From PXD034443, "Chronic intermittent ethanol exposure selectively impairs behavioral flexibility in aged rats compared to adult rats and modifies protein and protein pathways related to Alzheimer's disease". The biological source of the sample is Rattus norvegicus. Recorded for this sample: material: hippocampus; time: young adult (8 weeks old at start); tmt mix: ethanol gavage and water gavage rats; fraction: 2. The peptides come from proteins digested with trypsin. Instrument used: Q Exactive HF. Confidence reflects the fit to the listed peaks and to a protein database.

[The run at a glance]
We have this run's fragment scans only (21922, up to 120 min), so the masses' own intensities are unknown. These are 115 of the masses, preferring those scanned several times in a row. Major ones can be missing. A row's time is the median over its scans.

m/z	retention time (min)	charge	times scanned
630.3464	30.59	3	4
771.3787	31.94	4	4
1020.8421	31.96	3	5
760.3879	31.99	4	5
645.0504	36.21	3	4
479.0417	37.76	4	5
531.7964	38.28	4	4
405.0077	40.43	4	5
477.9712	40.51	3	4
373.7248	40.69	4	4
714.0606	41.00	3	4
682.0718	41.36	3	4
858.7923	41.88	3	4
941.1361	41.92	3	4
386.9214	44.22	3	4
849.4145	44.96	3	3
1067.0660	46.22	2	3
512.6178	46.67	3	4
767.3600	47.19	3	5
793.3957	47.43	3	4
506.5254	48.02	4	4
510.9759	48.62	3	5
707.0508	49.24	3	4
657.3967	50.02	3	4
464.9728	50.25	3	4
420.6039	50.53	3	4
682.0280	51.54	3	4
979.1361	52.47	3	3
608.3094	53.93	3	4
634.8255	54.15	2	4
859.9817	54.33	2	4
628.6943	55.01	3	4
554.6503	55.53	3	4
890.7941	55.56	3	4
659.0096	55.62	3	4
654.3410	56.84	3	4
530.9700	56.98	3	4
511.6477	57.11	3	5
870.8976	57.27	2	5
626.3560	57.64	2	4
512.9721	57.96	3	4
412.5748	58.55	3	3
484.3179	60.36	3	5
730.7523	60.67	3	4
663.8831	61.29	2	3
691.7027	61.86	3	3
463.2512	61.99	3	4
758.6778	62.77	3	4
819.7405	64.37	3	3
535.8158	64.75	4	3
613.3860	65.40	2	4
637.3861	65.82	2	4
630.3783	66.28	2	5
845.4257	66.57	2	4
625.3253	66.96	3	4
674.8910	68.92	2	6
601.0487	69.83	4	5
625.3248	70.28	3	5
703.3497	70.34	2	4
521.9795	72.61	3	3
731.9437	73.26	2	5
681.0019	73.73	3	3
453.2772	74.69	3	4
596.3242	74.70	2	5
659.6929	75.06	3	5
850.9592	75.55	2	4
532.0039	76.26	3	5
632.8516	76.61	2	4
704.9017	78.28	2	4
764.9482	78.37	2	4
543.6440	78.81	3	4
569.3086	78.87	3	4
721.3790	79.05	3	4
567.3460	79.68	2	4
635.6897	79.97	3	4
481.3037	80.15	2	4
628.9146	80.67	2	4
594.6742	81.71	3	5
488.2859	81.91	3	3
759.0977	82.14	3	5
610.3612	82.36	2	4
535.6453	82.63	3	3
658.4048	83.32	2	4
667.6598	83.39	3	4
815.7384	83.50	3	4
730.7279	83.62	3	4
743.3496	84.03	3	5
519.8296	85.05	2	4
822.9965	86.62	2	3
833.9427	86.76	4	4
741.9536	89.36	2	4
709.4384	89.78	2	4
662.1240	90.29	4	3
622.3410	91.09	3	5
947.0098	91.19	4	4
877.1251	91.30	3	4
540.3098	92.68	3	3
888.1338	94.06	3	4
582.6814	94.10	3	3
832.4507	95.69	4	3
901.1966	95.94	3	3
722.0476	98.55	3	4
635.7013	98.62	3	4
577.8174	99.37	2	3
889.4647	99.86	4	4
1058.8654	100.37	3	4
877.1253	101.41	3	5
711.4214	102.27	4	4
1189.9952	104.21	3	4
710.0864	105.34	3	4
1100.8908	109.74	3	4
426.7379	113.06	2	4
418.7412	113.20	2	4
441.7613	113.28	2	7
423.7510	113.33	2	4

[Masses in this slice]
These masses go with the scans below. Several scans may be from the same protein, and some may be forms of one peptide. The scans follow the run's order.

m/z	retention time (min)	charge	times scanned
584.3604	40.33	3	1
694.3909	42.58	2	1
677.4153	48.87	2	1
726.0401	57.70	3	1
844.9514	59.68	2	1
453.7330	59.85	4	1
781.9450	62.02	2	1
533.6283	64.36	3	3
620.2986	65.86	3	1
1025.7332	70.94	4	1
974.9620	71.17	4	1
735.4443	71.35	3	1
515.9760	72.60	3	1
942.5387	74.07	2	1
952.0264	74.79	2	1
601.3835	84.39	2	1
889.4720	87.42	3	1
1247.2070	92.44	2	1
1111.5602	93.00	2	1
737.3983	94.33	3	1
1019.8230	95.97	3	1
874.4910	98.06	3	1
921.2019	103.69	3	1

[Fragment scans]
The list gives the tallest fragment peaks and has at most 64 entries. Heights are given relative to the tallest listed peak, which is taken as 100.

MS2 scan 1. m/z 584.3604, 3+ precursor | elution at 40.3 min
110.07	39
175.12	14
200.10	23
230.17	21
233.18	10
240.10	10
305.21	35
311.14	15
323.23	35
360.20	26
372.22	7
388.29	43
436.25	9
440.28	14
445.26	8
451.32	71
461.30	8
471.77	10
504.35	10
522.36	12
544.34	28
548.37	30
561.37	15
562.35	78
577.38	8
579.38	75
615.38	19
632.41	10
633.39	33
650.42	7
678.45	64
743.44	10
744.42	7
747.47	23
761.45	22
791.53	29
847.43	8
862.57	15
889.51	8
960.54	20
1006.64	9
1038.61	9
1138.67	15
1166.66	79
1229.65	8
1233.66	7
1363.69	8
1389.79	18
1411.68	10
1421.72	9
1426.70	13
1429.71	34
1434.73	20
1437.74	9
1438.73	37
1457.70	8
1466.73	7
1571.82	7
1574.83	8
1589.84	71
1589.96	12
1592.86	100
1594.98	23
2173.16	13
Call: EK[TMTpro]AQQALVQK[TMTpro]
Match probability: 99%
Source protein: ATP synthase peripheral stalk subunit b, mitochondrial (Atp5pb, P19511)
Fragment matches:
110.07	39	?
175.12	14	?
200.10	23	?
230.17	21	?
233.18	10	?
240.10	10	?
305.21	35	whole tag
311.14	15	?
323.23	35	?
360.20	26	?
372.22	7	b4-H2O 2+
388.29	43	?
436.25	9	b5-H2O 2+
440.28	14	?
445.26	8	b5 2+
451.32	71	y1
461.30	8	?
471.77	10	b6-H2O 2+
504.35	10	?
522.36	12	?
544.34	28	b2-H2O
548.37	30	?
561.37	15	y2-H2O
562.35	78	b2
577.38	8	?
579.38	75	y2
615.38	19	b3-H2O
632.41	10	int K[TMTpro]AQ
633.39	33	b3
650.42	7	?
678.45	64	y3
743.44	10	b4-H2O
744.42	7	b4-NH3
747.47	23	?
761.45	22	b4
791.53	29	y4
847.43	8	?
862.57	15	y5
889.51	8	b5
960.54	20	b6
1006.64	9	?
1038.61	9	?
1138.67	15	?
1166.66	79	?
1229.65	8	?
1233.66	7	?
1363.69	8	?
1389.79	18	?
1411.68	10	?
1421.72	9	?
1426.70	13	?
1429.71	34	?
1434.73	20	?
1437.74	9	?
1438.73	37	?
1457.70	8	?
1466.73	7	?
1571.82	7	?
1574.83	8	?
1589.84	71	?
1589.96	12	?
1592.86	100	?
1594.98	23	?
2173.16	13	?

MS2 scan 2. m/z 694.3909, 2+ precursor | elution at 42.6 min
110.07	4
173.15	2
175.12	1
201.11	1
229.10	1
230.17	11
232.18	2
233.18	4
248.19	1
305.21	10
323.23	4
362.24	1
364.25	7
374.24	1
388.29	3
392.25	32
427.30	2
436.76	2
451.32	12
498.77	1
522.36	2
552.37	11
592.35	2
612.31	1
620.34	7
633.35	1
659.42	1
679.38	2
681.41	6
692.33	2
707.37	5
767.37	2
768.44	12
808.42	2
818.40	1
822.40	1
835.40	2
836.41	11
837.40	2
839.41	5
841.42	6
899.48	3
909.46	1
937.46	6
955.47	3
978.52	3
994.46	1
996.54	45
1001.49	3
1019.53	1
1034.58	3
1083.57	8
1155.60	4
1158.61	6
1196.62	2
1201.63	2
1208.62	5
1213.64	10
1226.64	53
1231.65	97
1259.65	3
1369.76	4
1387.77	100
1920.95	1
Call: [TMTpro]-SPMSETK[TMTpro]
Match probability: 99%
Source protein: Neuroplastin (Nptn, P97546)
Fragment matches:
110.07	4	?
173.15	2	?
175.12	1	?
201.11	1	?
229.10	1	?
230.17	11	?
232.18	2	?
233.18	4	?
248.19	1	?
305.21	10	whole tag
323.23	4	?
362.24	1	?
364.25	7	a1
374.24	1	?
388.29	3	?
392.25	32	b1
427.30	2	?
436.76	2	?
451.32	12	y1
498.77	1	y6 2+
522.36	2	?
552.37	11	y2
592.35	2	a3
612.31	1	?
620.34	7	b3
633.35	1	?
659.42	1	?
679.38	2	a4
681.41	6	y3
692.33	2	?
707.37	5	b4
767.37	2	?
768.44	12	y4
808.42	2	a5
818.40	1	b5-H2O
822.40	1	?
835.40	2	?
836.41	11	b5
837.40	2	?
839.41	5	?
841.42	6	?
899.48	3	y5
909.46	1	a6
937.46	6	b6
955.47	3	?
978.52	3	y6-H2O
994.46	1	?
996.54	45	y6
1001.49	3	?
1019.53	1	?
1034.58	3	?
1083.57	8	?
1155.60	4	?
1158.61	6	?
1196.62	2	?
1201.63	2	?
1208.62	5	?
1213.64	10	?
1226.64	53	?
1231.65	97	?
1259.65	3	?
1369.76	4	?
1387.77	100	precursor
1920.95	1	?

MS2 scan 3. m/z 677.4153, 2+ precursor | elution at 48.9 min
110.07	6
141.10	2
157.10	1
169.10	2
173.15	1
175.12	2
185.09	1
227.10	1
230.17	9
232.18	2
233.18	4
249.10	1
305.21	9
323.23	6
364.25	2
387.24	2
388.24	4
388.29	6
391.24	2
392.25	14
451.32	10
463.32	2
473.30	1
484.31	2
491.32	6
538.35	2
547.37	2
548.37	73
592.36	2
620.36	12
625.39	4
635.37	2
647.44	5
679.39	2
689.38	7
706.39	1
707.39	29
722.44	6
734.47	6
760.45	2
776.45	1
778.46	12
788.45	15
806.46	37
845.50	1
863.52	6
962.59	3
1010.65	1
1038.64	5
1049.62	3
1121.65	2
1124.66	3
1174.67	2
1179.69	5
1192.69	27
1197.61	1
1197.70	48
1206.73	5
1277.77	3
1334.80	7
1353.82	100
Call: [TMTpro]-SVESVPK[TMTpro]
Match probability: 99%
Source protein: Alcohol dehydrogenase class-3 (Adh5, P12711)
Fragment matches:
110.07	6	?
141.10	2	?
157.10	1	?
169.10	2	?
173.15	1	?
175.12	2	?
185.09	1	?
227.10	1	?
230.17	9	?
232.18	2	?
233.18	4	?
249.10	1	?
305.21	9	whole tag
323.23	6	?
364.25	2	a1
387.24	2	?
388.24	4	?
388.29	6	?
391.24	2	?
392.25	14	b1
451.32	10	y1
463.32	2	a2
473.30	1	b2-H2O
484.31	2	?
491.32	6	b2
538.35	2	?
547.37	2	?
548.37	73	y2
592.36	2	a3
620.36	12	b3
625.39	4	?
635.37	2	?
647.44	5	y3
679.39	2	a4
689.38	7	b4-H2O
706.39	1	?
707.39	29	b4
722.44	6	?
734.47	6	y4
760.45	2	?
776.45	1	?
778.46	12	a5
788.45	15	b5-H2O
806.46	37	b5
845.50	1	y5-H2O
863.52	6	y5
962.59	3	y6
1010.65	1	?
1038.64	5	?
1049.62	3	?
1121.65	2	?
1124.66	3	?
1174.67	2	?
1179.69	5	?
1192.69	27	?
1197.61	1	?
1197.70	48	?
1206.73	5	?
1277.77	3	?
1334.80	7	?
1353.82	100	precursor

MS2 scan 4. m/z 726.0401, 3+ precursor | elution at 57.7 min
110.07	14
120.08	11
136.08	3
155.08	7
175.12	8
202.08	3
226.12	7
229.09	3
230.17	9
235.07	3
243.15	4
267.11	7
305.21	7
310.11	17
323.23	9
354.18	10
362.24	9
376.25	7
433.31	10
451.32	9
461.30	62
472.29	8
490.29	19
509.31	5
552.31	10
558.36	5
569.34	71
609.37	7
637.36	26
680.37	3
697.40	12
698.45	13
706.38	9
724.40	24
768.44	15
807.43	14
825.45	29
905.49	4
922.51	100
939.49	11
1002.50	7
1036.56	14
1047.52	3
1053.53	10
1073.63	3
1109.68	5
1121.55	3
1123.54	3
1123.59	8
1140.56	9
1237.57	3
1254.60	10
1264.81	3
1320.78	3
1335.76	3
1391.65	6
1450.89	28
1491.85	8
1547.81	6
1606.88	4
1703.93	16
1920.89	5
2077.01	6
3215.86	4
Call: [TMTpro]-ANFSTNNSNPGAQPPSLR
Match probability: 99%
Source protein: non-specific protein-tyrosine kinase (Tnk2, A0A0G2K2Q7)
Fragment matches:
110.07	14	?
120.08	11	Imm-F
136.08	3	?
155.08	7	int PG
175.12	8	y1
202.08	3	int NS
226.12	7	int QP
229.09	3	int NN
230.17	9	?
235.07	3	?
243.15	4	?
267.11	7	?
305.21	7	whole tag
310.11	17	?
323.23	9	?
354.18	10	int PGAQ
362.24	9	?
376.25	7	b1
433.31	10	?
451.32	9	?
461.30	62	?
472.29	8	y4
490.29	19	b2
509.31	5	?
552.31	10	y5-NH3
558.36	5	?
569.34	71	y5
609.37	7	a3
637.36	26	b3
680.37	3	y6-NH3
697.40	12	y6
698.45	13	?
706.38	9	b4-H2O
724.40	24	b4
768.44	15	y7
807.43	14	b5-H2O
825.45	29	?
905.49	4	y9-NH3
922.51	100	y9
939.49	11	b6
1002.50	7	?
1036.56	14	y10
1047.52	3	?
1053.53	10	b7
1073.63	3	?
1109.68	5	?
1121.55	3	?
1123.54	3	b8-NH3
1123.59	8	y11
1140.56	9	b8
1237.57	3	b9-NH3
1254.60	10	b9
1264.81	3	?
1320.78	3	?
1335.76	3	?
1391.65	6	b11-NH3
1450.89	28	?
1491.85	8	?
1547.81	6	?
1606.88	4	?
1703.93	16	?
1920.89	5	?
2077.01	6	?
3215.86	4	?

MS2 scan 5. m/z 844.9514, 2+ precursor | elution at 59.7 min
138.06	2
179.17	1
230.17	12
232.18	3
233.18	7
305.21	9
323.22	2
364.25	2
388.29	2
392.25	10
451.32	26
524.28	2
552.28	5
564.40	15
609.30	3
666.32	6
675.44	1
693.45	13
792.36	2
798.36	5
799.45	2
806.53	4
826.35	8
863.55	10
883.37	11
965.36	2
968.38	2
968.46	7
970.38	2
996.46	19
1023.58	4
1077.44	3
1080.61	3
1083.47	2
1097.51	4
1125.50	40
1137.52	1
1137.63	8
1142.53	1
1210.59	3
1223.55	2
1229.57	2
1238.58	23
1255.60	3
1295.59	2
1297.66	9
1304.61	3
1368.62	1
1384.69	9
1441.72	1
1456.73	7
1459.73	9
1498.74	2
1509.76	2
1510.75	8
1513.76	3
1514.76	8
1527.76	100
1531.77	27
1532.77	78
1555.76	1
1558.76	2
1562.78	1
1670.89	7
Call: [TMTpro]-SC[Carbamidomethyl]GGC[Carbamidomethyl]GLEIK[TMTpro]
Match probability: 99%
Source protein: Actin-binding LIM protein 2 (Ablim2, Q6KC51)
Fragment matches:
138.06	2	?
179.17	1	?
230.17	12	?
232.18	3	?
233.18	7	?
305.21	9	whole tag
323.22	2	?
364.25	2	a1
388.29	2	?
392.25	10	b1
451.32	26	y1
524.28	2	a2
552.28	5	b2
564.40	15	y2
609.30	3	b3
666.32	6	b4
675.44	1	y3-H2O
693.45	13	y3
792.36	2	?
798.36	5	a5
799.45	2	?
806.53	4	y4
826.35	8	b5
863.55	10	y5
883.37	11	b6
965.36	2	?
968.38	2	?
968.46	7	a7
970.38	2	?
996.46	19	b7
1023.58	4	y6
1077.44	3	?
1080.61	3	y7
1083.47	2	?
1097.51	4	a8
1125.50	40	b8
1137.52	1	?
1137.63	8	y8
1142.53	1	?
1210.59	3	a9
1223.55	2	?
1229.57	2	?
1238.58	23	b9
1255.60	3	?
1295.59	2	?
1297.66	9	y9
1304.61	3	?
1368.62	1	?
1384.69	9	?
1441.72	1	?
1456.73	7	?
1459.73	9	?
1498.74	2	?
1509.76	2	?
1510.75	8	?
1513.76	3	?
1514.76	8	?
1527.76	100	?
1531.77	27	?
1532.77	78	?
1555.76	1	?
1558.76	2	?
1562.78	1	?
1670.89	7	?

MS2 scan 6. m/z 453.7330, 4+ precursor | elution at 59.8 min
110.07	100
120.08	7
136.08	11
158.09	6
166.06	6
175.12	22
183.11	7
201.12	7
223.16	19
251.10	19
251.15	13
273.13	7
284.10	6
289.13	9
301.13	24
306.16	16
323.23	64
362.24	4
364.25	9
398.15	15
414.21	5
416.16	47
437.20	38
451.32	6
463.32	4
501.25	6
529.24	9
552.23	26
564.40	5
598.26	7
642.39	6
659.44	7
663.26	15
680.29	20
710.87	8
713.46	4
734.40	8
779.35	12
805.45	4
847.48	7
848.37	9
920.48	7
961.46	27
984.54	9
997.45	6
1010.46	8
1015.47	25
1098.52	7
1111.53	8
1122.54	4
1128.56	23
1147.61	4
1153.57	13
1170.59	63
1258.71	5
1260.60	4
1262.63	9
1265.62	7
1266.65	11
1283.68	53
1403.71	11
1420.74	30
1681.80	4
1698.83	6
Call: [TMTpro]-LDYHISVQDMMR
Match probability: 99%
Source protein: ATP synthase peripheral stalk subunit b, mitochondrial (Atp5pb, P19511)
Fragment matches:
110.07	100	Imm-H
120.08	7	?
136.08	11	Imm-Y
158.09	6	y1-NH3
166.06	6	?
175.12	22	y1
183.11	7	?
201.12	7	?
223.16	19	?
251.10	19	?
251.15	13	?
273.13	7	?
284.10	6	?
289.13	9	y2-NH3
301.13	24	?
306.16	16	y2
323.23	64	?
362.24	4	?
364.25	9	?
398.15	15	?
414.21	5	int YHI
416.16	47	int DYH
437.20	38	y3
451.32	6	?
463.32	4	?
501.25	6	int YHIS
529.24	9	int DYHI
552.23	26	y4
564.40	5	?
598.26	7	?
642.39	6	?
659.44	7	?
663.26	15	y5-NH3
680.29	20	y5
710.87	8	?
713.46	4	?
734.40	8	?
779.35	12	y6
805.45	4	?
847.48	7	?
848.37	9	y7-H2O
920.48	7	?
961.46	27	y8-H2O
984.54	9	?
997.45	6	?
1010.46	8	?
1015.47	25	?
1098.52	7	y9-H2O
1111.53	8	?
1122.54	4	?
1128.56	23	?
1147.61	4	?
1153.57	13	?
1170.59	63	?
1258.71	5	?
1260.60	4	?
1262.63	9	?
1265.62	7	?
1266.65	11	?
1283.68	53	?
1403.71	11	?
1420.74	30	?
1681.80	4	?
1698.83	6	?

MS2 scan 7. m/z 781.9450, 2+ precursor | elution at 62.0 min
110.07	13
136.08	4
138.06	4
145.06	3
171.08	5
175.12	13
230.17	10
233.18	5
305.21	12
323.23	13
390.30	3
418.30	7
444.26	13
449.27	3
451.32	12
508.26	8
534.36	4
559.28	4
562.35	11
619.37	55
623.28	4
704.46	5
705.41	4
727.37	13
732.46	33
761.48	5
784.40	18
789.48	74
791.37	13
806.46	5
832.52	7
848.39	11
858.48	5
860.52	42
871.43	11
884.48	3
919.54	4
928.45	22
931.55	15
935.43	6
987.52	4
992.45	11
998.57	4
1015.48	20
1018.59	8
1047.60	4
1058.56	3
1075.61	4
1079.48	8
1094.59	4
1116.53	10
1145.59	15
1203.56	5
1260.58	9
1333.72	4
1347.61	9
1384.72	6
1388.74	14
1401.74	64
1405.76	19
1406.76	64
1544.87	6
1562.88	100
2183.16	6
Call: [TMTpro]-LSAETLQQVNR
Match probability: 90%
Source protein: Pseudouridylate synthase 1 homolog (Pus1, Q4KM92)
Fragment matches:
110.07	13	?
136.08	4	?
138.06	4	?
145.06	3	?
171.08	5	?
175.12	13	y1
230.17	10	?
233.18	5	?
305.21	12	whole tag
323.23	13	?
390.30	3	a1
418.30	7	b1
444.26	13	?
449.27	3	?
451.32	12	?
508.26	8	?
534.36	4	?
559.28	4	?
562.35	11	?
619.37	55	?
623.28	4	?
704.46	5	?
705.41	4	b4
727.37	13	?
732.46	33	?
761.48	5	?
784.40	18	?
789.48	74	?
791.37	13	?
806.46	5	b5
832.52	7	?
848.39	11	?
858.48	5	y7
860.52	42	?
871.43	11	?
884.48	3	?
919.54	4	b6
928.45	22	?
931.55	15	?
935.43	6	?
987.52	4	y8
992.45	11	?
998.57	4	?
1015.48	20	?
1018.59	8	?
1047.60	4	b7
1058.56	3	y9
1075.61	4	?
1079.48	8	?
1094.59	4	?
1116.53	10	?
1145.59	15	y10
1203.56	5	?
1260.58	9	?
1333.72	4	?
1347.61	9	?
1384.72	6	?
1388.74	14	?
1401.74	64	?
1405.76	19	?
1406.76	64	?
1544.87	6	?
1562.88	100	precursor
2183.16	6	?

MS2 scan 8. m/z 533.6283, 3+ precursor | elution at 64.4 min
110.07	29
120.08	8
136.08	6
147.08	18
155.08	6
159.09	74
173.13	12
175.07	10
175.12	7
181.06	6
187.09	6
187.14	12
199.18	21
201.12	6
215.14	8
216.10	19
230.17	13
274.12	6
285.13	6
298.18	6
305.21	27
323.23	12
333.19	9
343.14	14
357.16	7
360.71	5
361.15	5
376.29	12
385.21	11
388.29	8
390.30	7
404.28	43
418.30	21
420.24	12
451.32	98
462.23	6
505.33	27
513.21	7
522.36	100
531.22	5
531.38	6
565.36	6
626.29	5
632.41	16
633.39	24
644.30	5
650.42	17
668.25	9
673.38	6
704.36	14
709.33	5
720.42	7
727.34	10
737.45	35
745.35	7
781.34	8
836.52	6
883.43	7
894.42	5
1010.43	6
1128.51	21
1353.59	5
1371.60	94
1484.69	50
Call: SSWSTLTVSQAK[TMTpro]
Match probability: 99%
Source protein: Disks large-associated protein 2 (Dlgap2, P97837)
Fragment matches:
110.07	29	?
120.08	8	?
136.08	6	?
147.08	18	a2
155.08	6	?
159.09	74	Imm-W
173.13	12	int TV-CO
175.07	10	b2
175.12	7	?
181.06	6	?
187.09	6	?
187.14	12	int TL-CO
199.18	21	?
201.12	6	int TV
215.14	8	int TL
216.10	19	int SQ
230.17	13	?
274.12	6	int SW
285.13	6	?
298.18	6	?
305.21	27	whole tag
323.23	12	?
333.19	9	?
343.14	14	b3-H2O
357.16	7	?
360.71	5	y4-NH3 2+
361.15	5	b3
376.29	12	?
385.21	11	?
388.29	8	?
390.30	7	?
404.28	43	?
418.30	21	?
420.24	12	?
451.32	98	y1
462.23	6	?
505.33	27	y2-NH3
513.21	7	?
522.36	100	y2
531.22	5	b5-H2O
531.38	6	?
565.36	6	?
626.29	5	?
632.41	16	y3-H2O
633.39	24	y3-NH3
644.30	5	b6-H2O
650.42	17	y3
668.25	9	?
673.38	6	?
704.36	14	?
709.33	5	?
720.42	7	y4-NH3
727.34	10	?
737.45	35	y4
745.35	7	b7-H2O
781.34	8	?
836.52	6	y5
883.43	7	?
894.42	5	?
1010.43	6	?
1128.51	21	?
1353.59	5	?
1371.60	94	?
1484.69	50	?

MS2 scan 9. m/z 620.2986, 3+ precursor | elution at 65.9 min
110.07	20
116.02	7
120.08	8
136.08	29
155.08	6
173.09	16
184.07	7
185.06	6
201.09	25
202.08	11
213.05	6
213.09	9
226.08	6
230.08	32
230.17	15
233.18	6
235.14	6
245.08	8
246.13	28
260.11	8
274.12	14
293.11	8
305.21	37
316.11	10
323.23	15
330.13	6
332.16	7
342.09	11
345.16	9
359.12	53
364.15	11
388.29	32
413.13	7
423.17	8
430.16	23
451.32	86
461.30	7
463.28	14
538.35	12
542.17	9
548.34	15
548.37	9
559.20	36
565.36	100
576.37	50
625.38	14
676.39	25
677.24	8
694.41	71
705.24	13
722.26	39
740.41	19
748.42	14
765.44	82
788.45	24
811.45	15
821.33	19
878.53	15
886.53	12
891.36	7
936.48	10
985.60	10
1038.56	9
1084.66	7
Call: NDEAEYVC[Carbamidomethyl]IAENK[TMTpro]
Match probability: 99%
Source protein: Neural cell adhesion molecule 1 (Ncam1, P13596)
Fragment matches:
110.07	20	?
116.02	7	?
120.08	8	?
136.08	29	Imm-Y
155.08	6	?
173.09	16	int EA-CO
184.07	7	?
185.06	6	?
201.09	25	int EA
202.08	11	a2
213.05	6	b2-NH3
213.09	9	?
226.08	6	?
230.08	32	b2
230.17	15	?
233.18	6	?
235.14	6	?
245.08	8	int DE
246.13	28	int C[Carbamidomethyl]I-CO
260.11	8	int VC[Carbamidomethyl]
274.12	14	int C[Carbamidomethyl]I
293.11	8	int EY
305.21	37	whole tag
316.11	10	int DEA
323.23	15	?
330.13	6	int EAE
332.16	7	?
342.09	11	b3-NH3
345.16	9	int C[Carbamidomethyl]IA
359.12	53	b3
364.15	11	int AEY
388.29	32	?
413.13	7	b4-NH3
423.17	8	int YVC[Carbamidomethyl]
430.16	23	b4
451.32	86	y1
461.30	7	?
463.28	14	?
538.35	12	?
542.17	9	b5-NH3
548.34	15	y2-NH3
548.37	9	?
559.20	36	b5
565.36	100	y2
576.37	50	?
625.38	14	?
676.39	25	y3-H2O
677.24	8	?
694.41	71	y3
705.24	13	b6-NH3
722.26	39	b6
740.41	19	?
748.42	14	y4-NH3
765.44	82	y4
788.45	24	?
811.45	15	?
821.33	19	b7
878.53	15	y5
886.53	12	?
891.36	7	?
936.48	10	?
985.60	10	?
1038.56	9	y6
1084.66	7	?

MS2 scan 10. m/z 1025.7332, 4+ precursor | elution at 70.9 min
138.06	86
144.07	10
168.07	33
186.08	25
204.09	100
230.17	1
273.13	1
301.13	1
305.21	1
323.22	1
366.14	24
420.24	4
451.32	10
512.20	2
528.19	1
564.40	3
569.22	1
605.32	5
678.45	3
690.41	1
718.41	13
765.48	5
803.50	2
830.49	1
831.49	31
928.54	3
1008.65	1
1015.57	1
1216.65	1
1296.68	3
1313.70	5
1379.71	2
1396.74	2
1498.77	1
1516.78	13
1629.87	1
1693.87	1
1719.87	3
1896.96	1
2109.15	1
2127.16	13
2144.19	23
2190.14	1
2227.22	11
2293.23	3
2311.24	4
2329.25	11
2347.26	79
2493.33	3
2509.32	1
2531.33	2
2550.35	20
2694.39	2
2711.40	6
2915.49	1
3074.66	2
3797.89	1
Call: [TMTpro]-DGQLLPSSNYSNIK[TMTpro] plus an N-glycan near 1956 Da; its composition is open
Match probability: 90%
Source protein: Neural cell adhesion molecule 1 (Ncam1, P13596)
Fragment matches:
138.06	86	HexNAc fragment oxonium
144.07	10	HexNAc fragment oxonium
168.07	33	HexNAc-2H2O oxonium
186.08	25	HexNAc-H2O oxonium
204.09	100	HexNAc oxonium
230.17	1	?
273.13	1	?
301.13	1	?
305.21	1	whole tag
323.22	1	?
366.14	24	HexHexNAc oxonium
420.24	4	b1
451.32	10	y1
512.20	2	HexHexNAcFuc oxonium
528.19	1	Hex2HexNAc oxonium
564.40	3	y2
569.22	1	?
605.32	5	b3
678.45	3	y3
690.41	1	a4
718.41	13	b4
765.48	5	y4
803.50	2	a5
830.49	1	?
831.49	31	b5
928.54	3	b6
1008.65	1	?
1015.57	1	b7
1216.65	1	b9
1296.68	3	y9-NH3
1313.70	5	y9
1379.71	2	b10
1396.74	2	?
1498.77	1	?
1516.78	13	?
1629.87	1	?
1693.87	1	b13
1719.87	3	?
1896.96	1	?
2109.15	1	?
2127.16	13	?
2144.19	23	Y0
2190.14	1	?
2227.22	11	?
2293.23	3	?
2311.24	4	?
2329.25	11	?
2347.26	79	Y1
2493.33	3	Y1+Fuc
2509.32	1	?
2531.33	2	?
2550.35	20	Y2
2694.39	2	?
2711.40	6	?
2915.49	1	?
3074.66	2	?
3797.89	1	?

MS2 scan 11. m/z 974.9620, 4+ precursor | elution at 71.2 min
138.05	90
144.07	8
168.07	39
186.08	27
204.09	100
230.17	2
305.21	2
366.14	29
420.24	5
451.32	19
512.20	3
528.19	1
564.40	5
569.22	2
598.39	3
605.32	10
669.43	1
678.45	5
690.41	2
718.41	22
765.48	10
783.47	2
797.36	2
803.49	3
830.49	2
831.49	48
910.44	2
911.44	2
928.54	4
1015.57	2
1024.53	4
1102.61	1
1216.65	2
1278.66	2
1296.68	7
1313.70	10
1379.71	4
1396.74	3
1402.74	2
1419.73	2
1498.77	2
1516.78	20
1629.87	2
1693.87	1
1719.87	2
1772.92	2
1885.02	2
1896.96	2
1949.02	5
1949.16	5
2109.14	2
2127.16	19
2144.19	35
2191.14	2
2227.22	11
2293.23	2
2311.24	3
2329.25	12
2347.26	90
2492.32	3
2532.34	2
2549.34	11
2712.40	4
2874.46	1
Call: [TMTpro]-DGQLLPSSNYSNIK[TMTpro] plus an N-glycan near 1753 Da; its composition is open
Match probability: 90%
Source protein: Neural cell adhesion molecule 1 (Ncam1, P13596)
Fragment matches:
138.05	90	HexNAc fragment oxonium
144.07	8	HexNAc fragment oxonium
168.07	39	HexNAc-2H2O oxonium
186.08	27	HexNAc-H2O oxonium
204.09	100	HexNAc oxonium
230.17	2	?
305.21	2	whole tag
366.14	29	HexHexNAc oxonium
420.24	5	b1
451.32	19	y1
512.20	3	HexHexNAcFuc oxonium
528.19	1	Hex2HexNAc oxonium
564.40	5	y2
569.22	2	?
598.39	3	?
605.32	10	b3
669.43	1	?
678.45	5	y3
690.41	2	a4
718.41	22	b4
765.48	10	y4
783.47	2	?
797.36	2	?
803.49	3	a5
830.49	2	?
831.49	48	b5
910.44	2	?
911.44	2	?
928.54	4	b6
1015.57	2	b7
1024.53	4	?
1102.61	1	b8
1216.65	2	b9
1278.66	2	?
1296.68	7	y9-NH3
1313.70	10	y9
1379.71	4	b10
1396.74	3	?
1402.74	2	?
1419.73	2	?
1498.77	2	?
1516.78	20	?
1629.87	2	?
1693.87	1	b13
1719.87	2	?
1772.92	2	?
1885.02	2	?
1896.96	2	?
1949.02	5	?
1949.16	5	?
2109.14	2	?
2127.16	19	?
2144.19	35	Y0
2191.14	2	?
2227.22	11	?
2293.23	2	?
2311.24	3	?
2329.25	12	?
2347.26	90	Y1
2492.32	3	?
2532.34	2	?
2549.34	11	?
2712.40	4	Y3
2874.46	1	Y4

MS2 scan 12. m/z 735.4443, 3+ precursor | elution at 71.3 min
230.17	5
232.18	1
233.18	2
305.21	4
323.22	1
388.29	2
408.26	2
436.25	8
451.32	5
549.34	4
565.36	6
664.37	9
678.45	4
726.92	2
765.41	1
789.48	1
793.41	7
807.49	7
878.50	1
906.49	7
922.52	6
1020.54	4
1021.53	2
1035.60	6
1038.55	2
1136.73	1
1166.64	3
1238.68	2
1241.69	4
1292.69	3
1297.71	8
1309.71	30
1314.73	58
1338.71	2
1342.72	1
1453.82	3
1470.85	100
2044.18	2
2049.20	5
Call: [TMTpro]-K[TMTpro]TNLALVIGTHSWR
Match probability: 60%
Source protein: Sodium/calcium exchanger 2 (Slc8a2, P48768), if the peptide is right
Fragment matches:
230.17	5	?
232.18	1	?
233.18	2	?
305.21	4	whole tag
323.22	1	?
388.29	2	?
408.26	2	?
436.25	8	?
451.32	5	?
549.34	4	?
565.36	6	?
664.37	9	?
678.45	4	?
726.92	2	?
765.41	1	?
789.48	1	?
793.41	7	?
807.49	7	?
878.50	1	?
906.49	7	?
922.52	6	?
1020.54	4	?
1021.53	2	?
1035.60	6	?
1038.55	2	?
1136.73	1	b5
1166.64	3	?
1238.68	2	?
1241.69	4	?
1292.69	3	?
1297.71	8	?
1309.71	30	?
1314.73	58	?
1338.71	2	?
1342.72	1	?
1453.82	3	?
1470.85	100	?
2044.18	2	?
2049.20	5	?

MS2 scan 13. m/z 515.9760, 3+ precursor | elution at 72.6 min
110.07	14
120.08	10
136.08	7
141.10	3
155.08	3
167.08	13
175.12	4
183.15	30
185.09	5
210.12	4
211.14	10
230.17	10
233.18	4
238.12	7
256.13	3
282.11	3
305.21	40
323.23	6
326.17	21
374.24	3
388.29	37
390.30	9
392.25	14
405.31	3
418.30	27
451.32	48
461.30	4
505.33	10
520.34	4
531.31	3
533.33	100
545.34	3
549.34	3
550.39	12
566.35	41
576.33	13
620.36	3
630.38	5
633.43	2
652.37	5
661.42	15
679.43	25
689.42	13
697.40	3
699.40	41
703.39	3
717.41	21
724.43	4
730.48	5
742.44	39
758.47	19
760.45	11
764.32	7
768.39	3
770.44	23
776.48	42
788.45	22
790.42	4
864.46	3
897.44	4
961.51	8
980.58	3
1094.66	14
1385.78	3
Call: no peptide assigned

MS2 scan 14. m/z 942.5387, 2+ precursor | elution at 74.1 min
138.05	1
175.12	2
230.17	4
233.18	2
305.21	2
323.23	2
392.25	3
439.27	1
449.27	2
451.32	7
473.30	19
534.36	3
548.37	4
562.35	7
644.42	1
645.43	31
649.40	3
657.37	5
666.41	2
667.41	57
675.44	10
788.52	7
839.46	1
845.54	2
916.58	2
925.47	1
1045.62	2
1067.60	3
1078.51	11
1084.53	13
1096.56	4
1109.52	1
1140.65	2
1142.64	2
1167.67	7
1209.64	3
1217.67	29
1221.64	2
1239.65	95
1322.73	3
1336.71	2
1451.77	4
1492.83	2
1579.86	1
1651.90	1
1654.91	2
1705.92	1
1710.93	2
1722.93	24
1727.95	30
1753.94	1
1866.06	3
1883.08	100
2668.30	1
Call: [TMTpro]-SGIIIGAEGDPPK[TMTpro] with a sodium ion in place of a proton (+21.982 Da); the site is not settled
Match probability: 90%
Source protein: Sodium/calcium exchanger 2 (Slc8a2, P48768)
Fragment matches:
138.05	1	?
175.12	2	?
230.17	4	?
233.18	2	?
305.21	2	whole tag
323.23	2	?
392.25	3	b1
439.27	1	?
449.27	2	b2
451.32	7	y1
473.30	19	?
534.36	3	a3
548.37	4	y2
562.35	7	b3
644.42	1	?
645.43	31	y3
649.40	3	?
657.37	5	?
666.41	2	?
667.41	57	?
675.44	10	b4
788.52	7	b5
839.46	1	y5
845.54	2	b6
916.58	2	b7
925.47	1	?
1045.62	2	b8
1067.60	3	?
1078.51	11	?
1084.53	13	?
1096.56	4	y8
1109.52	1	?
1140.65	2	?
1142.64	2	?
1167.67	7	?
1209.64	3	y9
1217.67	29	?
1221.64	2	b10-H2O
1239.65	95	b10
1322.73	3	y10
1336.71	2	b11
1451.77	4	?
1492.83	2	y12
1579.86	1	?
1651.90	1	?
1654.91	2	?
1705.92	1	?
1710.93	2	?
1722.93	24	?
1727.95	30	?
1753.94	1	?
1866.06	3	?
1883.08	100	?
2668.30	1	?

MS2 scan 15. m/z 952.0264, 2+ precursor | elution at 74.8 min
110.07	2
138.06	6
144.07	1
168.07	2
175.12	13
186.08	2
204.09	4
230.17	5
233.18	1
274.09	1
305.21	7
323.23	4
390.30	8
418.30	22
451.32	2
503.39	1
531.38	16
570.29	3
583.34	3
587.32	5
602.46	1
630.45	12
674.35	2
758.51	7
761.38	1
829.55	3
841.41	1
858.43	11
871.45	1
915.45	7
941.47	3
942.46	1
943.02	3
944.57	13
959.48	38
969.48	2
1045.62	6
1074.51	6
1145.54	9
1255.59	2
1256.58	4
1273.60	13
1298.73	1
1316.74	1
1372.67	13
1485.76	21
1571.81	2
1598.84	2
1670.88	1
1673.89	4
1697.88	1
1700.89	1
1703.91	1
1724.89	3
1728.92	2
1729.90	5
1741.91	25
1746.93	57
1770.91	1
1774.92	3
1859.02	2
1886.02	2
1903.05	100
Call: [TMTpro]-ILVQADTPSSPSIDR
Match probability: 99%
Source protein: Neural cell adhesion molecule 1 (Ncam1, P13596)
Fragment matches:
110.07	2	?
138.06	6	?
144.07	1	?
168.07	2	?
175.12	13	y1
186.08	2	?
204.09	4	?
230.17	5	?
233.18	1	?
274.09	1	?
305.21	7	whole tag
323.23	4	?
390.30	8	a1
418.30	22	b1
451.32	2	?
503.39	1	a2
531.38	16	b2
570.29	3	y5-NH3
583.34	3	?
587.32	5	y5
602.46	1	a3
630.45	12	b3
674.35	2	y6
758.51	7	b4
761.38	1	y7
829.55	3	b5
841.41	1	y8-NH3
858.43	11	y8
871.45	1	?
915.45	7	?
941.47	3	y9-H2O
942.46	1	y9-NH3
943.02	3	precursor-H2O 2+
944.57	13	b6
959.48	38	y9
969.48	2	?
1045.62	6	b7
1074.51	6	y10
1145.54	9	y11
1255.59	2	y12-H2O
1256.58	4	y12-NH3
1273.60	13	y12
1298.73	1	b10-H2O
1316.74	1	b10
1372.67	13	y13
1485.76	21	y14
1571.81	2	?
1598.84	2	?
1670.88	1	?
1673.89	4	?
1697.88	1	?
1700.89	1	?
1703.91	1	?
1724.89	3	?
1728.92	2	?
1729.90	5	?
1741.91	25	?
1746.93	57	?
1770.91	1	?
1774.92	3	?
1859.02	2	?
1886.02	2	?
1903.05	100	precursor

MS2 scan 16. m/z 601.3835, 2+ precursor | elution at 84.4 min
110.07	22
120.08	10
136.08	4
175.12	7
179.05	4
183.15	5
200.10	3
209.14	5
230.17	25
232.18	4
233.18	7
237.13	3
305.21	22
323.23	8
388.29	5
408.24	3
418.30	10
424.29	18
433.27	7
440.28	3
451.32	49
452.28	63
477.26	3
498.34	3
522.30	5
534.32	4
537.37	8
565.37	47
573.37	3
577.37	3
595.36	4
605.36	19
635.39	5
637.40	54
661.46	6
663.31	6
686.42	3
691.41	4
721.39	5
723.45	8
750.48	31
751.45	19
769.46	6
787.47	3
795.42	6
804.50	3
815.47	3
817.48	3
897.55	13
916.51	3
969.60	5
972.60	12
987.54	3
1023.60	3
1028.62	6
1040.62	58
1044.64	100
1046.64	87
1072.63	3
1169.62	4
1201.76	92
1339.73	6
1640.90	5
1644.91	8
Call: unassigned

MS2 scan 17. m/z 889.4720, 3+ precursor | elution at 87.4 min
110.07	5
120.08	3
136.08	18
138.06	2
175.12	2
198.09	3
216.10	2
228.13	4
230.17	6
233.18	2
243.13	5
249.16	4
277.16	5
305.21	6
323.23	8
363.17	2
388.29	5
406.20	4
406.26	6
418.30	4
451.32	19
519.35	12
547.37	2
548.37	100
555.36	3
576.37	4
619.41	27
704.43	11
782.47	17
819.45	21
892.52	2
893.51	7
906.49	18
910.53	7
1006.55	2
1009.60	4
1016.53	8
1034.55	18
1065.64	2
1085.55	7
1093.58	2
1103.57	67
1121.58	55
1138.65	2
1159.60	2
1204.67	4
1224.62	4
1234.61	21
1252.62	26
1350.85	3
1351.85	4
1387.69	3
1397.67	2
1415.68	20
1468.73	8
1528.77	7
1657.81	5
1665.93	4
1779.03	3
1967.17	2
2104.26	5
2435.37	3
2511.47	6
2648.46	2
Call: [TMTpro]-TIGQDSQSMYLEVQYAPK[TMTpro]
Match probability: 99%
Source protein: Neural cell adhesion molecule 1 (Ncam1, P13596)
Fragment matches:
110.07	5	?
120.08	3	?
136.08	18	Imm-Y
138.06	2	?
175.12	2	?
198.09	3	int SQ-H2O
216.10	2	int SQ
228.13	4	int VQ
230.17	6	?
233.18	2	?
243.13	5	int LE
249.16	4	int YL-CO
277.16	5	int YL
305.21	6	whole tag
323.23	8	?
363.17	2	int QYA
388.29	5	?
406.20	4	int YLE
406.26	6	b1
418.30	4	?
451.32	19	y1
519.35	12	b2
547.37	2	?
548.37	100	y2
555.36	3	?
576.37	4	b3
619.41	27	y3
704.43	11	b4
782.47	17	y4
819.45	21	b5
892.52	2	?
893.51	7	y5-NH3
906.49	18	b6
910.53	7	y5
1006.55	2	a7
1009.60	4	y6
1016.53	8	b7-H2O
1034.55	18	b7
1065.64	2	?
1085.55	7	?
1093.58	2	a8
1103.57	67	b8-H2O
1121.58	55	b8
1138.65	2	y7
1159.60	2	?
1204.67	4	?
1224.62	4	a9
1234.61	21	b9-H2O
1252.62	26	b9
1350.85	3	?
1351.85	4	?
1387.69	3	a10
1397.67	2	b10-H2O
1415.68	20	b10
1468.73	8	?
1528.77	7	b11
1657.81	5	b12
1665.93	4	?
1779.03	3	?
1967.17	2	?
2104.26	5	?
2435.37	3	?
2511.47	6	?
2648.46	2	?

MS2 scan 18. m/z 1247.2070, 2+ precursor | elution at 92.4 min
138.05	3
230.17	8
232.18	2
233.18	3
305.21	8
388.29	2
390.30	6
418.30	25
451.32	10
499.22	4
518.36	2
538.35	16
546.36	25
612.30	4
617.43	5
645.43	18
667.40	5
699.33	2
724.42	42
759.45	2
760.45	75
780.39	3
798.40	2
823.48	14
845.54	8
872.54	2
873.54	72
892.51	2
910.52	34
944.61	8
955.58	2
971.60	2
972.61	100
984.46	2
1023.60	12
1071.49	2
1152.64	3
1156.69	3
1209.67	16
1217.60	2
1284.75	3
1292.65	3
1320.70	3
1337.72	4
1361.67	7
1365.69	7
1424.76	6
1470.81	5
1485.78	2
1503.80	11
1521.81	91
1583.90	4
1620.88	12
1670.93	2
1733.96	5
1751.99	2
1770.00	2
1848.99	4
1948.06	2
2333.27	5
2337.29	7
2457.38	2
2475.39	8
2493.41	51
Call: [TMTpro]-LQVDIVPSQGEISVGESK[TMTpro]
Match probability: 99%
Source protein: Neural cell adhesion molecule 1 (Ncam1, P13596)
Fragment matches:
138.05	3	?
230.17	8	?
232.18	2	?
233.18	3	?
305.21	8	whole tag
388.29	2	?
390.30	6	a1
418.30	25	b1
451.32	10	y1
499.22	4	int PSQGE
518.36	2	a2
538.35	16	y2
546.36	25	b2
612.30	4	int PSQGEI
617.43	5	a3
645.43	18	b3
667.40	5	y3
699.33	2	?
724.42	42	y4
759.45	2	?
760.45	75	b4
780.39	3	?
798.40	2	?
823.48	14	y5
845.54	8	a5
872.54	2	?
873.54	72	b5
892.51	2	y6-H2O
910.52	34	y6
944.61	8	a6
955.58	2	b6-NH3
971.60	2	?
972.61	100	b6
984.46	2	?
1023.60	12	y7
1071.49	2	?
1152.64	3	y8
1156.69	3	b8
1209.67	16	y9
1217.60	2	?
1284.75	3	b9
1292.65	3	?
1320.70	3	y10-NH3
1337.72	4	y10
1361.67	7	?
1365.69	7	?
1424.76	6	y11
1470.81	5	b11
1485.78	2	?
1503.80	11	y12-H2O
1521.81	91	y12
1583.90	4	b12
1620.88	12	y13
1670.93	2	b13
1733.96	5	y14
1751.99	2	b14-H2O
1770.00	2	b14
1848.99	4	y15
1948.06	2	y16
2333.27	5	?
2337.29	7	?
2457.38	2	?
2475.39	8	?
2493.41	51	precursor

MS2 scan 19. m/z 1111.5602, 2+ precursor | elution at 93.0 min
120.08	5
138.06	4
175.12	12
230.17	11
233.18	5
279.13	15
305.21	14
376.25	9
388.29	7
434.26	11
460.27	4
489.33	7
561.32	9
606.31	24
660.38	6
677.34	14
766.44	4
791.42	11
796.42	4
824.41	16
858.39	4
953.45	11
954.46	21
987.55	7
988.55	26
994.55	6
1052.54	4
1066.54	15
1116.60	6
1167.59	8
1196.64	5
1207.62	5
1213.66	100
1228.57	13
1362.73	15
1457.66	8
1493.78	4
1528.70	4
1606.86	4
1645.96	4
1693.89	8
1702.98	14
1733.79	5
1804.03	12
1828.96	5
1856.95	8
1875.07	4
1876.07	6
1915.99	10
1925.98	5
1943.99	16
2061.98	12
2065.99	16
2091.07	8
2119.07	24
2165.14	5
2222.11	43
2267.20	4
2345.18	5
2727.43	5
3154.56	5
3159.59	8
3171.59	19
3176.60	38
Call: [TMTpro]-AIYNIDRPDMISYSPY
Match probability: 99%
Source protein: Actin-binding LIM protein 2 (Ablim2, Q6KC51)
Fragment matches:
120.08	5	?
138.06	4	?
175.12	12	?
230.17	11	?
233.18	5	?
279.13	15	y2
305.21	14	whole tag
376.25	9	b1
388.29	7	?
434.26	11	?
460.27	4	?
489.33	7	b2
561.32	9	?
606.31	24	?
660.38	6	?
677.34	14	?
766.44	4	b4
791.42	11	?
796.42	4	?
824.41	16	?
858.39	4	y14-H2O 2+
953.45	11	?
954.46	21	?
987.55	7	?
988.55	26	?
994.55	6	b6
1052.54	4	?
1066.54	15	?
1116.60	6	?
1167.59	8	?
1196.64	5	?
1207.62	5	?
1213.66	100	?
1228.57	13	y10
1362.73	15	b9
1457.66	8	?
1493.78	4	b10
1528.70	4	?
1606.86	4	b11
1645.96	4	?
1693.89	8	b12
1702.98	14	?
1733.79	5	y14
1804.03	12	?
1828.96	5	a13
1856.95	8	b13
1875.07	4	?
1876.07	6	?
1915.99	10	a14
1925.98	5	b14-H2O
1943.99	16	b14
2061.98	12	?
2065.99	16	?
2091.07	8	?
2119.07	24	?
2165.14	5	?
2222.11	43	precursor
2267.20	4	?
2345.18	5	?
2727.43	5	?
3154.56	5	?
3159.59	8	?
3171.59	19	?
3176.60	38	?

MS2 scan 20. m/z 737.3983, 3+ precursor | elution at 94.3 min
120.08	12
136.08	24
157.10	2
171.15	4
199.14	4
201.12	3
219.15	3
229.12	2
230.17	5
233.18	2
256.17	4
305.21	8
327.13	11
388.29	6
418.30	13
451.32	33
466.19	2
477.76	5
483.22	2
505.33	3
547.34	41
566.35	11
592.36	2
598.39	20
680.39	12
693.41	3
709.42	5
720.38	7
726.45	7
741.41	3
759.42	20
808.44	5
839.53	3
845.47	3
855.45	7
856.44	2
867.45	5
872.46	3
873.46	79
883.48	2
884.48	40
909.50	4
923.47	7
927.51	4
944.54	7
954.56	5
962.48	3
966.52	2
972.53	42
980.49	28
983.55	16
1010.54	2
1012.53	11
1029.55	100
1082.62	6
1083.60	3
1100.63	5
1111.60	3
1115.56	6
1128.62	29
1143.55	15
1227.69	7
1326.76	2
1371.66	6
Call: [TMTpro]-LSSTDDGYIDLQFK[TMTpro]
Match probability: 99%
Source protein: Transmembrane protein 230 (Tmem230, Q5BJP5)
Fragment matches:
120.08	12	Imm-F
136.08	24	Imm-Y
157.10	2	?
171.15	4	?
199.14	4	?
201.12	3	?
219.15	3	?
229.12	2	?
230.17	5	?
233.18	2	?
256.17	4	?
305.21	8	whole tag
327.13	11	?
388.29	6	?
418.30	13	b1
451.32	33	y1
466.19	2	?
477.76	5	?
483.22	2	?
505.33	3	b2
547.34	41	?
566.35	11	?
592.36	2	b3
598.39	20	y2
680.39	12	?
693.41	3	b4
709.42	5	y3-NH3
720.38	7	?
726.45	7	y3
741.41	3	?
759.42	20	?
808.44	5	b5
839.53	3	y4
845.47	3	?
855.45	7	?
856.44	2	?
867.45	5	?
872.46	3	?
873.46	79	?
883.48	2	?
884.48	40	?
909.50	4	?
923.47	7	b6
927.51	4	?
944.54	7	?
954.56	5	y5
962.48	3	b7-H2O
966.52	2	?
972.53	42	?
980.49	28	b7
983.55	16	?
1010.54	2	?
1012.53	11	?
1029.55	100	?
1082.62	6	?
1083.60	3	?
1100.63	5	?
1111.60	3	?
1115.56	6	a8
1128.62	29	?
1143.55	15	b8
1227.69	7	?
1326.76	2	?
1371.66	6	b10

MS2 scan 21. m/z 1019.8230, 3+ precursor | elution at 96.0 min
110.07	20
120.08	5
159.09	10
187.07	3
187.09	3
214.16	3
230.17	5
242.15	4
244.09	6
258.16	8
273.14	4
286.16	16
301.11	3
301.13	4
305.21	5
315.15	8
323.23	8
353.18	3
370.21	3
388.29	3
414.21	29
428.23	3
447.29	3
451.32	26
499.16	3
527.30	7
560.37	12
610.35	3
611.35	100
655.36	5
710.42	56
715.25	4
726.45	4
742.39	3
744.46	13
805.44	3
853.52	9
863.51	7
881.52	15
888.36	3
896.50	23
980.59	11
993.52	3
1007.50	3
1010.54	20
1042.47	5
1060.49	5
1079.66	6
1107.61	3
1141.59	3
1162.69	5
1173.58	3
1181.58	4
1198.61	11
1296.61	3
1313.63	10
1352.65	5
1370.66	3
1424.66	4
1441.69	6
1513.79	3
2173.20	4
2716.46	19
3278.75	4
Call: VWQIQSC[Carbamidomethyl]SALTGEGVQDGMNWVC[Carbamidomethyl]K[TMTpro]
Match probability: 99%
Source protein: ADP-ribosylation factor-like protein 3 (Arl3, P37996)
Fragment matches:
110.07	20	?
120.08	5	?
159.09	10	Imm-W
187.07	3	int GE
187.09	3	?
214.16	3	int QI-CO
230.17	5	?
242.15	4	int QI
244.09	6	int QD
258.16	8	a2
273.14	4	int NW-CO
286.16	16	b2
301.11	3	int QDG
301.13	4	int NW
305.21	5	whole tag
315.15	8	int WQ
323.23	8	?
353.18	3	?
370.21	3	int QIQ
388.29	3	?
414.21	29	b3
428.23	3	int WQI
447.29	3	?
451.32	26	y1
499.16	3	?
527.30	7	b4
560.37	12	?
610.35	3	?
611.35	100	y2
655.36	5	b5
710.42	56	y3
715.25	4	?
726.45	4	?
742.39	3	b6
744.46	13	?
805.44	3	?
853.52	9	?
863.51	7	?
881.52	15	?
888.36	3	?
896.50	23	y4
980.59	11	?
993.52	3	y5-NH3
1007.50	3	?
1010.54	20	y5
1042.47	5	b9-H2O
1060.49	5	b9
1079.66	6	?
1107.61	3	?
1141.59	3	y6
1162.69	5	?
1173.58	3	b10
1181.58	4	y7-NH3
1198.61	11	y7
1296.61	3	y8-NH3
1313.63	10	y8
1352.65	5	?
1370.66	3	?
1424.66	4	y9-NH3
1441.69	6	y9
1513.79	3	?
2173.20	4	?
2716.46	19	?
3278.75	4	?

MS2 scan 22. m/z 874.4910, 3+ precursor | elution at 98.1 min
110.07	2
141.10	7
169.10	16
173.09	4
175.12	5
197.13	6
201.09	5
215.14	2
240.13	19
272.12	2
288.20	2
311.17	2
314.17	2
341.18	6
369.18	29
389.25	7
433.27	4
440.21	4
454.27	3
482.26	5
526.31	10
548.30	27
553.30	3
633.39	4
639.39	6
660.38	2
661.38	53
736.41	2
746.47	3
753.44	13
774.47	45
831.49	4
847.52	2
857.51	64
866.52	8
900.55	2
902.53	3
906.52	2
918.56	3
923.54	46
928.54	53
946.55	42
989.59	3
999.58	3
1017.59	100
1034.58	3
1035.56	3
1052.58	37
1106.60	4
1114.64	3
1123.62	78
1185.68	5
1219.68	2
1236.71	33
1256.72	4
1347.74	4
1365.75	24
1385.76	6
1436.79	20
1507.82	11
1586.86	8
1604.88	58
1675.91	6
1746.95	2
Call: [TMTpro]-QDLLTAAPAAEIAEGLNLHTIR
Match probability: 99%
Source protein: ADP-ribosylation factor-like protein 3 (Arl3, P37996)
Fragment matches:
110.07	2	Imm-H
141.10	7	int AP-CO
169.10	16	int AP
173.09	4	int TA
175.12	5	y1
197.13	6	int LT-H2O
201.09	5	int AE
215.14	2	int LT
240.13	19	int AAP
272.12	2	int AAE
288.20	2	y2
311.17	2	int AAPA
314.17	2	int AEI
341.18	6	int TAAP
369.18	29	int PAAE
389.25	7	y3
433.27	4	b1
440.21	4	?
454.27	3	?
482.26	5	int PAAEI
526.31	10	y4
548.30	27	b2
553.30	3	int PAAEIA
633.39	4	a3
639.39	6	y5
660.38	2	?
661.38	53	b3
736.41	2	y6-NH3
746.47	3	a4
753.44	13	y6
774.47	45	b4
831.49	4	?
847.52	2	?
857.51	64	b5-H2O
866.52	8	y7
900.55	2	?
902.53	3	?
906.52	2	y8-NH3
918.56	3	a6
923.54	46	y8
928.54	53	b6-H2O
946.55	42	b6
989.59	3	a7
999.58	3	b7-H2O
1017.59	100	b7
1034.58	3	y9-H2O
1035.56	3	y9-NH3
1052.58	37	y9
1106.60	4	y10-NH3
1114.64	3	b8
1123.62	78	y10
1185.68	5	b9
1219.68	2	y11-NH3
1236.71	33	y11
1256.72	4	b10
1347.74	4	y12-H2O
1365.75	24	y12
1385.76	6	b11
1436.79	20	y13
1507.82	11	y14
1586.86	8	y15-H2O
1604.88	58	y15
1675.91	6	y16
1746.95	2	y17

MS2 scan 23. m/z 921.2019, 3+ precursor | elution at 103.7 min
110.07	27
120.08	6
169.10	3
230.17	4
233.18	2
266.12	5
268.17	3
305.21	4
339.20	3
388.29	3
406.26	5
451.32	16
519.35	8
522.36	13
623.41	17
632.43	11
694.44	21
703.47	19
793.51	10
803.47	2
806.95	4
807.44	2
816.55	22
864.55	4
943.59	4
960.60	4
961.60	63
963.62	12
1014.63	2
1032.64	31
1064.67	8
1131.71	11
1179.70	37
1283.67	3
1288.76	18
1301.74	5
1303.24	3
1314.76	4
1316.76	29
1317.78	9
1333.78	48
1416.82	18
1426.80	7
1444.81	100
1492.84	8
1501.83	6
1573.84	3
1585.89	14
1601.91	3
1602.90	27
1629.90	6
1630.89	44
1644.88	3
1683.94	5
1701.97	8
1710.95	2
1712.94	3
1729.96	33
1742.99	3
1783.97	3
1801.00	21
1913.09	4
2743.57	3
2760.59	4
Call: [TMTpro]-TLLALFTDHQWVAPAVATAK[TMTpro]
Match probability: 99%
Source protein: Neuroligin-2 (Nlgn2, Q62888)
Fragment matches:
110.07	27	Imm-H
120.08	6	Imm-F
169.10	3	int AP
230.17	4	?
233.18	2	?
266.12	5	int HQ
268.17	3	int VAP
305.21	4	whole tag
339.20	3	int VAPA
388.29	3	?
406.26	5	b1
451.32	16	y1
519.35	8	b2
522.36	13	y2
623.41	17	y3
632.43	11	b3
694.44	21	y4
703.47	19	b4
793.51	10	y5
803.47	2	?
806.95	4	b11-H2O 2+
807.44	2	b11-NH3 2+
816.55	22	b5
864.55	4	y6
943.59	4	y7-H2O
960.60	4	?
961.60	63	y7
963.62	12	b6
1014.63	2	y8-H2O
1032.64	31	y8
1064.67	8	b7
1131.71	11	y9
1179.70	37	b8
1283.67	3	?
1288.76	18	a9
1301.74	5	?
1303.24	3	?
1314.76	4	?
1316.76	29	b9
1317.78	9	y10
1333.78	48	?
1416.82	18	a10
1426.80	7	b10-H2O
1444.81	100	b10
1492.84	8	?
1501.83	6	?
1573.84	3	?
1585.89	14	?
1601.91	3	?
1602.90	27	a11
1629.90	6	?
1630.89	44	b11
1644.88	3	?
1683.94	5	?
1701.97	8	a12
1710.95	2	?
1712.94	3	b12-NH3
1729.96	33	b12
1742.99	3	?
1783.97	3	b13-NH3
1801.00	21	b13
1913.09	4	?
2743.57	3	?
2760.59	4	?

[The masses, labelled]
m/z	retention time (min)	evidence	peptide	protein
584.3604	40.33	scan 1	EK[TMTpro]AQQALVQK[TMTpro]	Atp5pb
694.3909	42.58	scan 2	[TMTpro]-SPMSETK[TMTpro]	Nptn
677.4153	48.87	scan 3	[TMTpro]-SVESVPK[TMTpro]	Adh5
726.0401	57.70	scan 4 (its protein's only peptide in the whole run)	[TMTpro]-ANFSTNNSNPGAQPPSLR	Tnk2 (rests on one peptide)
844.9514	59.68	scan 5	[TMTpro]-SC[Carbamidomethyl]GGC[Carbamidomethyl]GLEIK[TMTpro]	Ablim2
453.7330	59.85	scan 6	[TMTpro]-LDYHISVQDMMR	Atp5pb
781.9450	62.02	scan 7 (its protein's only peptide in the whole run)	[TMTpro]-LSAETLQQVNR	Pus1 (rests on one peptide)
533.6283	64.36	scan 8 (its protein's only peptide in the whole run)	SSWSTLTVSQAK[TMTpro]	Dlgap2 (rests on one peptide)
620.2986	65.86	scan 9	NDEAEYVC[Carbamidomethyl]IAENK[TMTpro]	Ncam1
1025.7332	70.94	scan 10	[TMTpro]-DGQLLPSSNYSNIK[TMTpro] with an N-glycan of about 1956 Da, composition not settled	Ncam1
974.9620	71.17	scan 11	[TMTpro]-DGQLLPSSNYSNIK[TMTpro] carrying about 1753 Da of N-glycan of unsettled composition	Ncam1
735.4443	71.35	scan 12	[TMTpro]-K[TMTpro]TNLALVIGTHSWR (uncertain)	Slc8a2, if the peptide is right
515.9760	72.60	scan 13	no label	-
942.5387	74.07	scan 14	[TMTpro]-SGIIIGAEGDPPK[TMTpro] + a sodium ion in place of a proton (+21.982 Da) (site open)	Slc8a2
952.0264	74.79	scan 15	[TMTpro]-ILVQADTPSSPSIDR	Ncam1
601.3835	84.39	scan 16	no label	-
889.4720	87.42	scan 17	[TMTpro]-TIGQDSQSMYLEVQYAPK[TMTpro]	Ncam1
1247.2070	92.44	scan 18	[TMTpro]-LQVDIVPSQGEISVGESK[TMTpro]	Ncam1
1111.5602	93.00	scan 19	[TMTpro]-AIYNIDRPDMISYSPY	Ablim2
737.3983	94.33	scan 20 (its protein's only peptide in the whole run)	[TMTpro]-LSSTDDGYIDLQFK[TMTpro]	Tmem230 (rests on one peptide)
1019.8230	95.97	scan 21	VWQIQSC[Carbamidomethyl]SALTGEGVQDGMNWVC[Carbamidomethyl]K[TMTpro]	Arl3
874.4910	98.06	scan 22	[TMTpro]-QDLLTAAPAAEIAEGLNLHTIR	Arl3
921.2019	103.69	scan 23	[TMTpro]-TLLALFTDHQWVAPAVATAK[TMTpro]	Nlgn2

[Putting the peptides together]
- Scans 1 and 6: 2 peptides of ATP synthase peripheral stalk subunit b, mitochondrial (Atp5pb, P19511). These scans cover residues 153-162 and 197-208 of its 256 residues.
- Scans 5 and 19: 2 peptides of Actin-binding LIM protein 2 (Ablim2, Q6KC51). These scans cover residues 152-161 and 321-336 of its 612 residues.
- Scans 9, 10, 11, 15, 17 and 18: 5 peptides of Neural cell adhesion molecule 1 (Ncam1, P13596). These scans cover residues 20-37, 281-293, 401-418, 452-465 and 504-518 of its 858 residues.
- Scans 21 and 22: 2 peptides of ADP-ribosylation factor-like protein 3 (Arl3, P37996). These scans cover residues 128-149 and 152-175 of its 182 residues.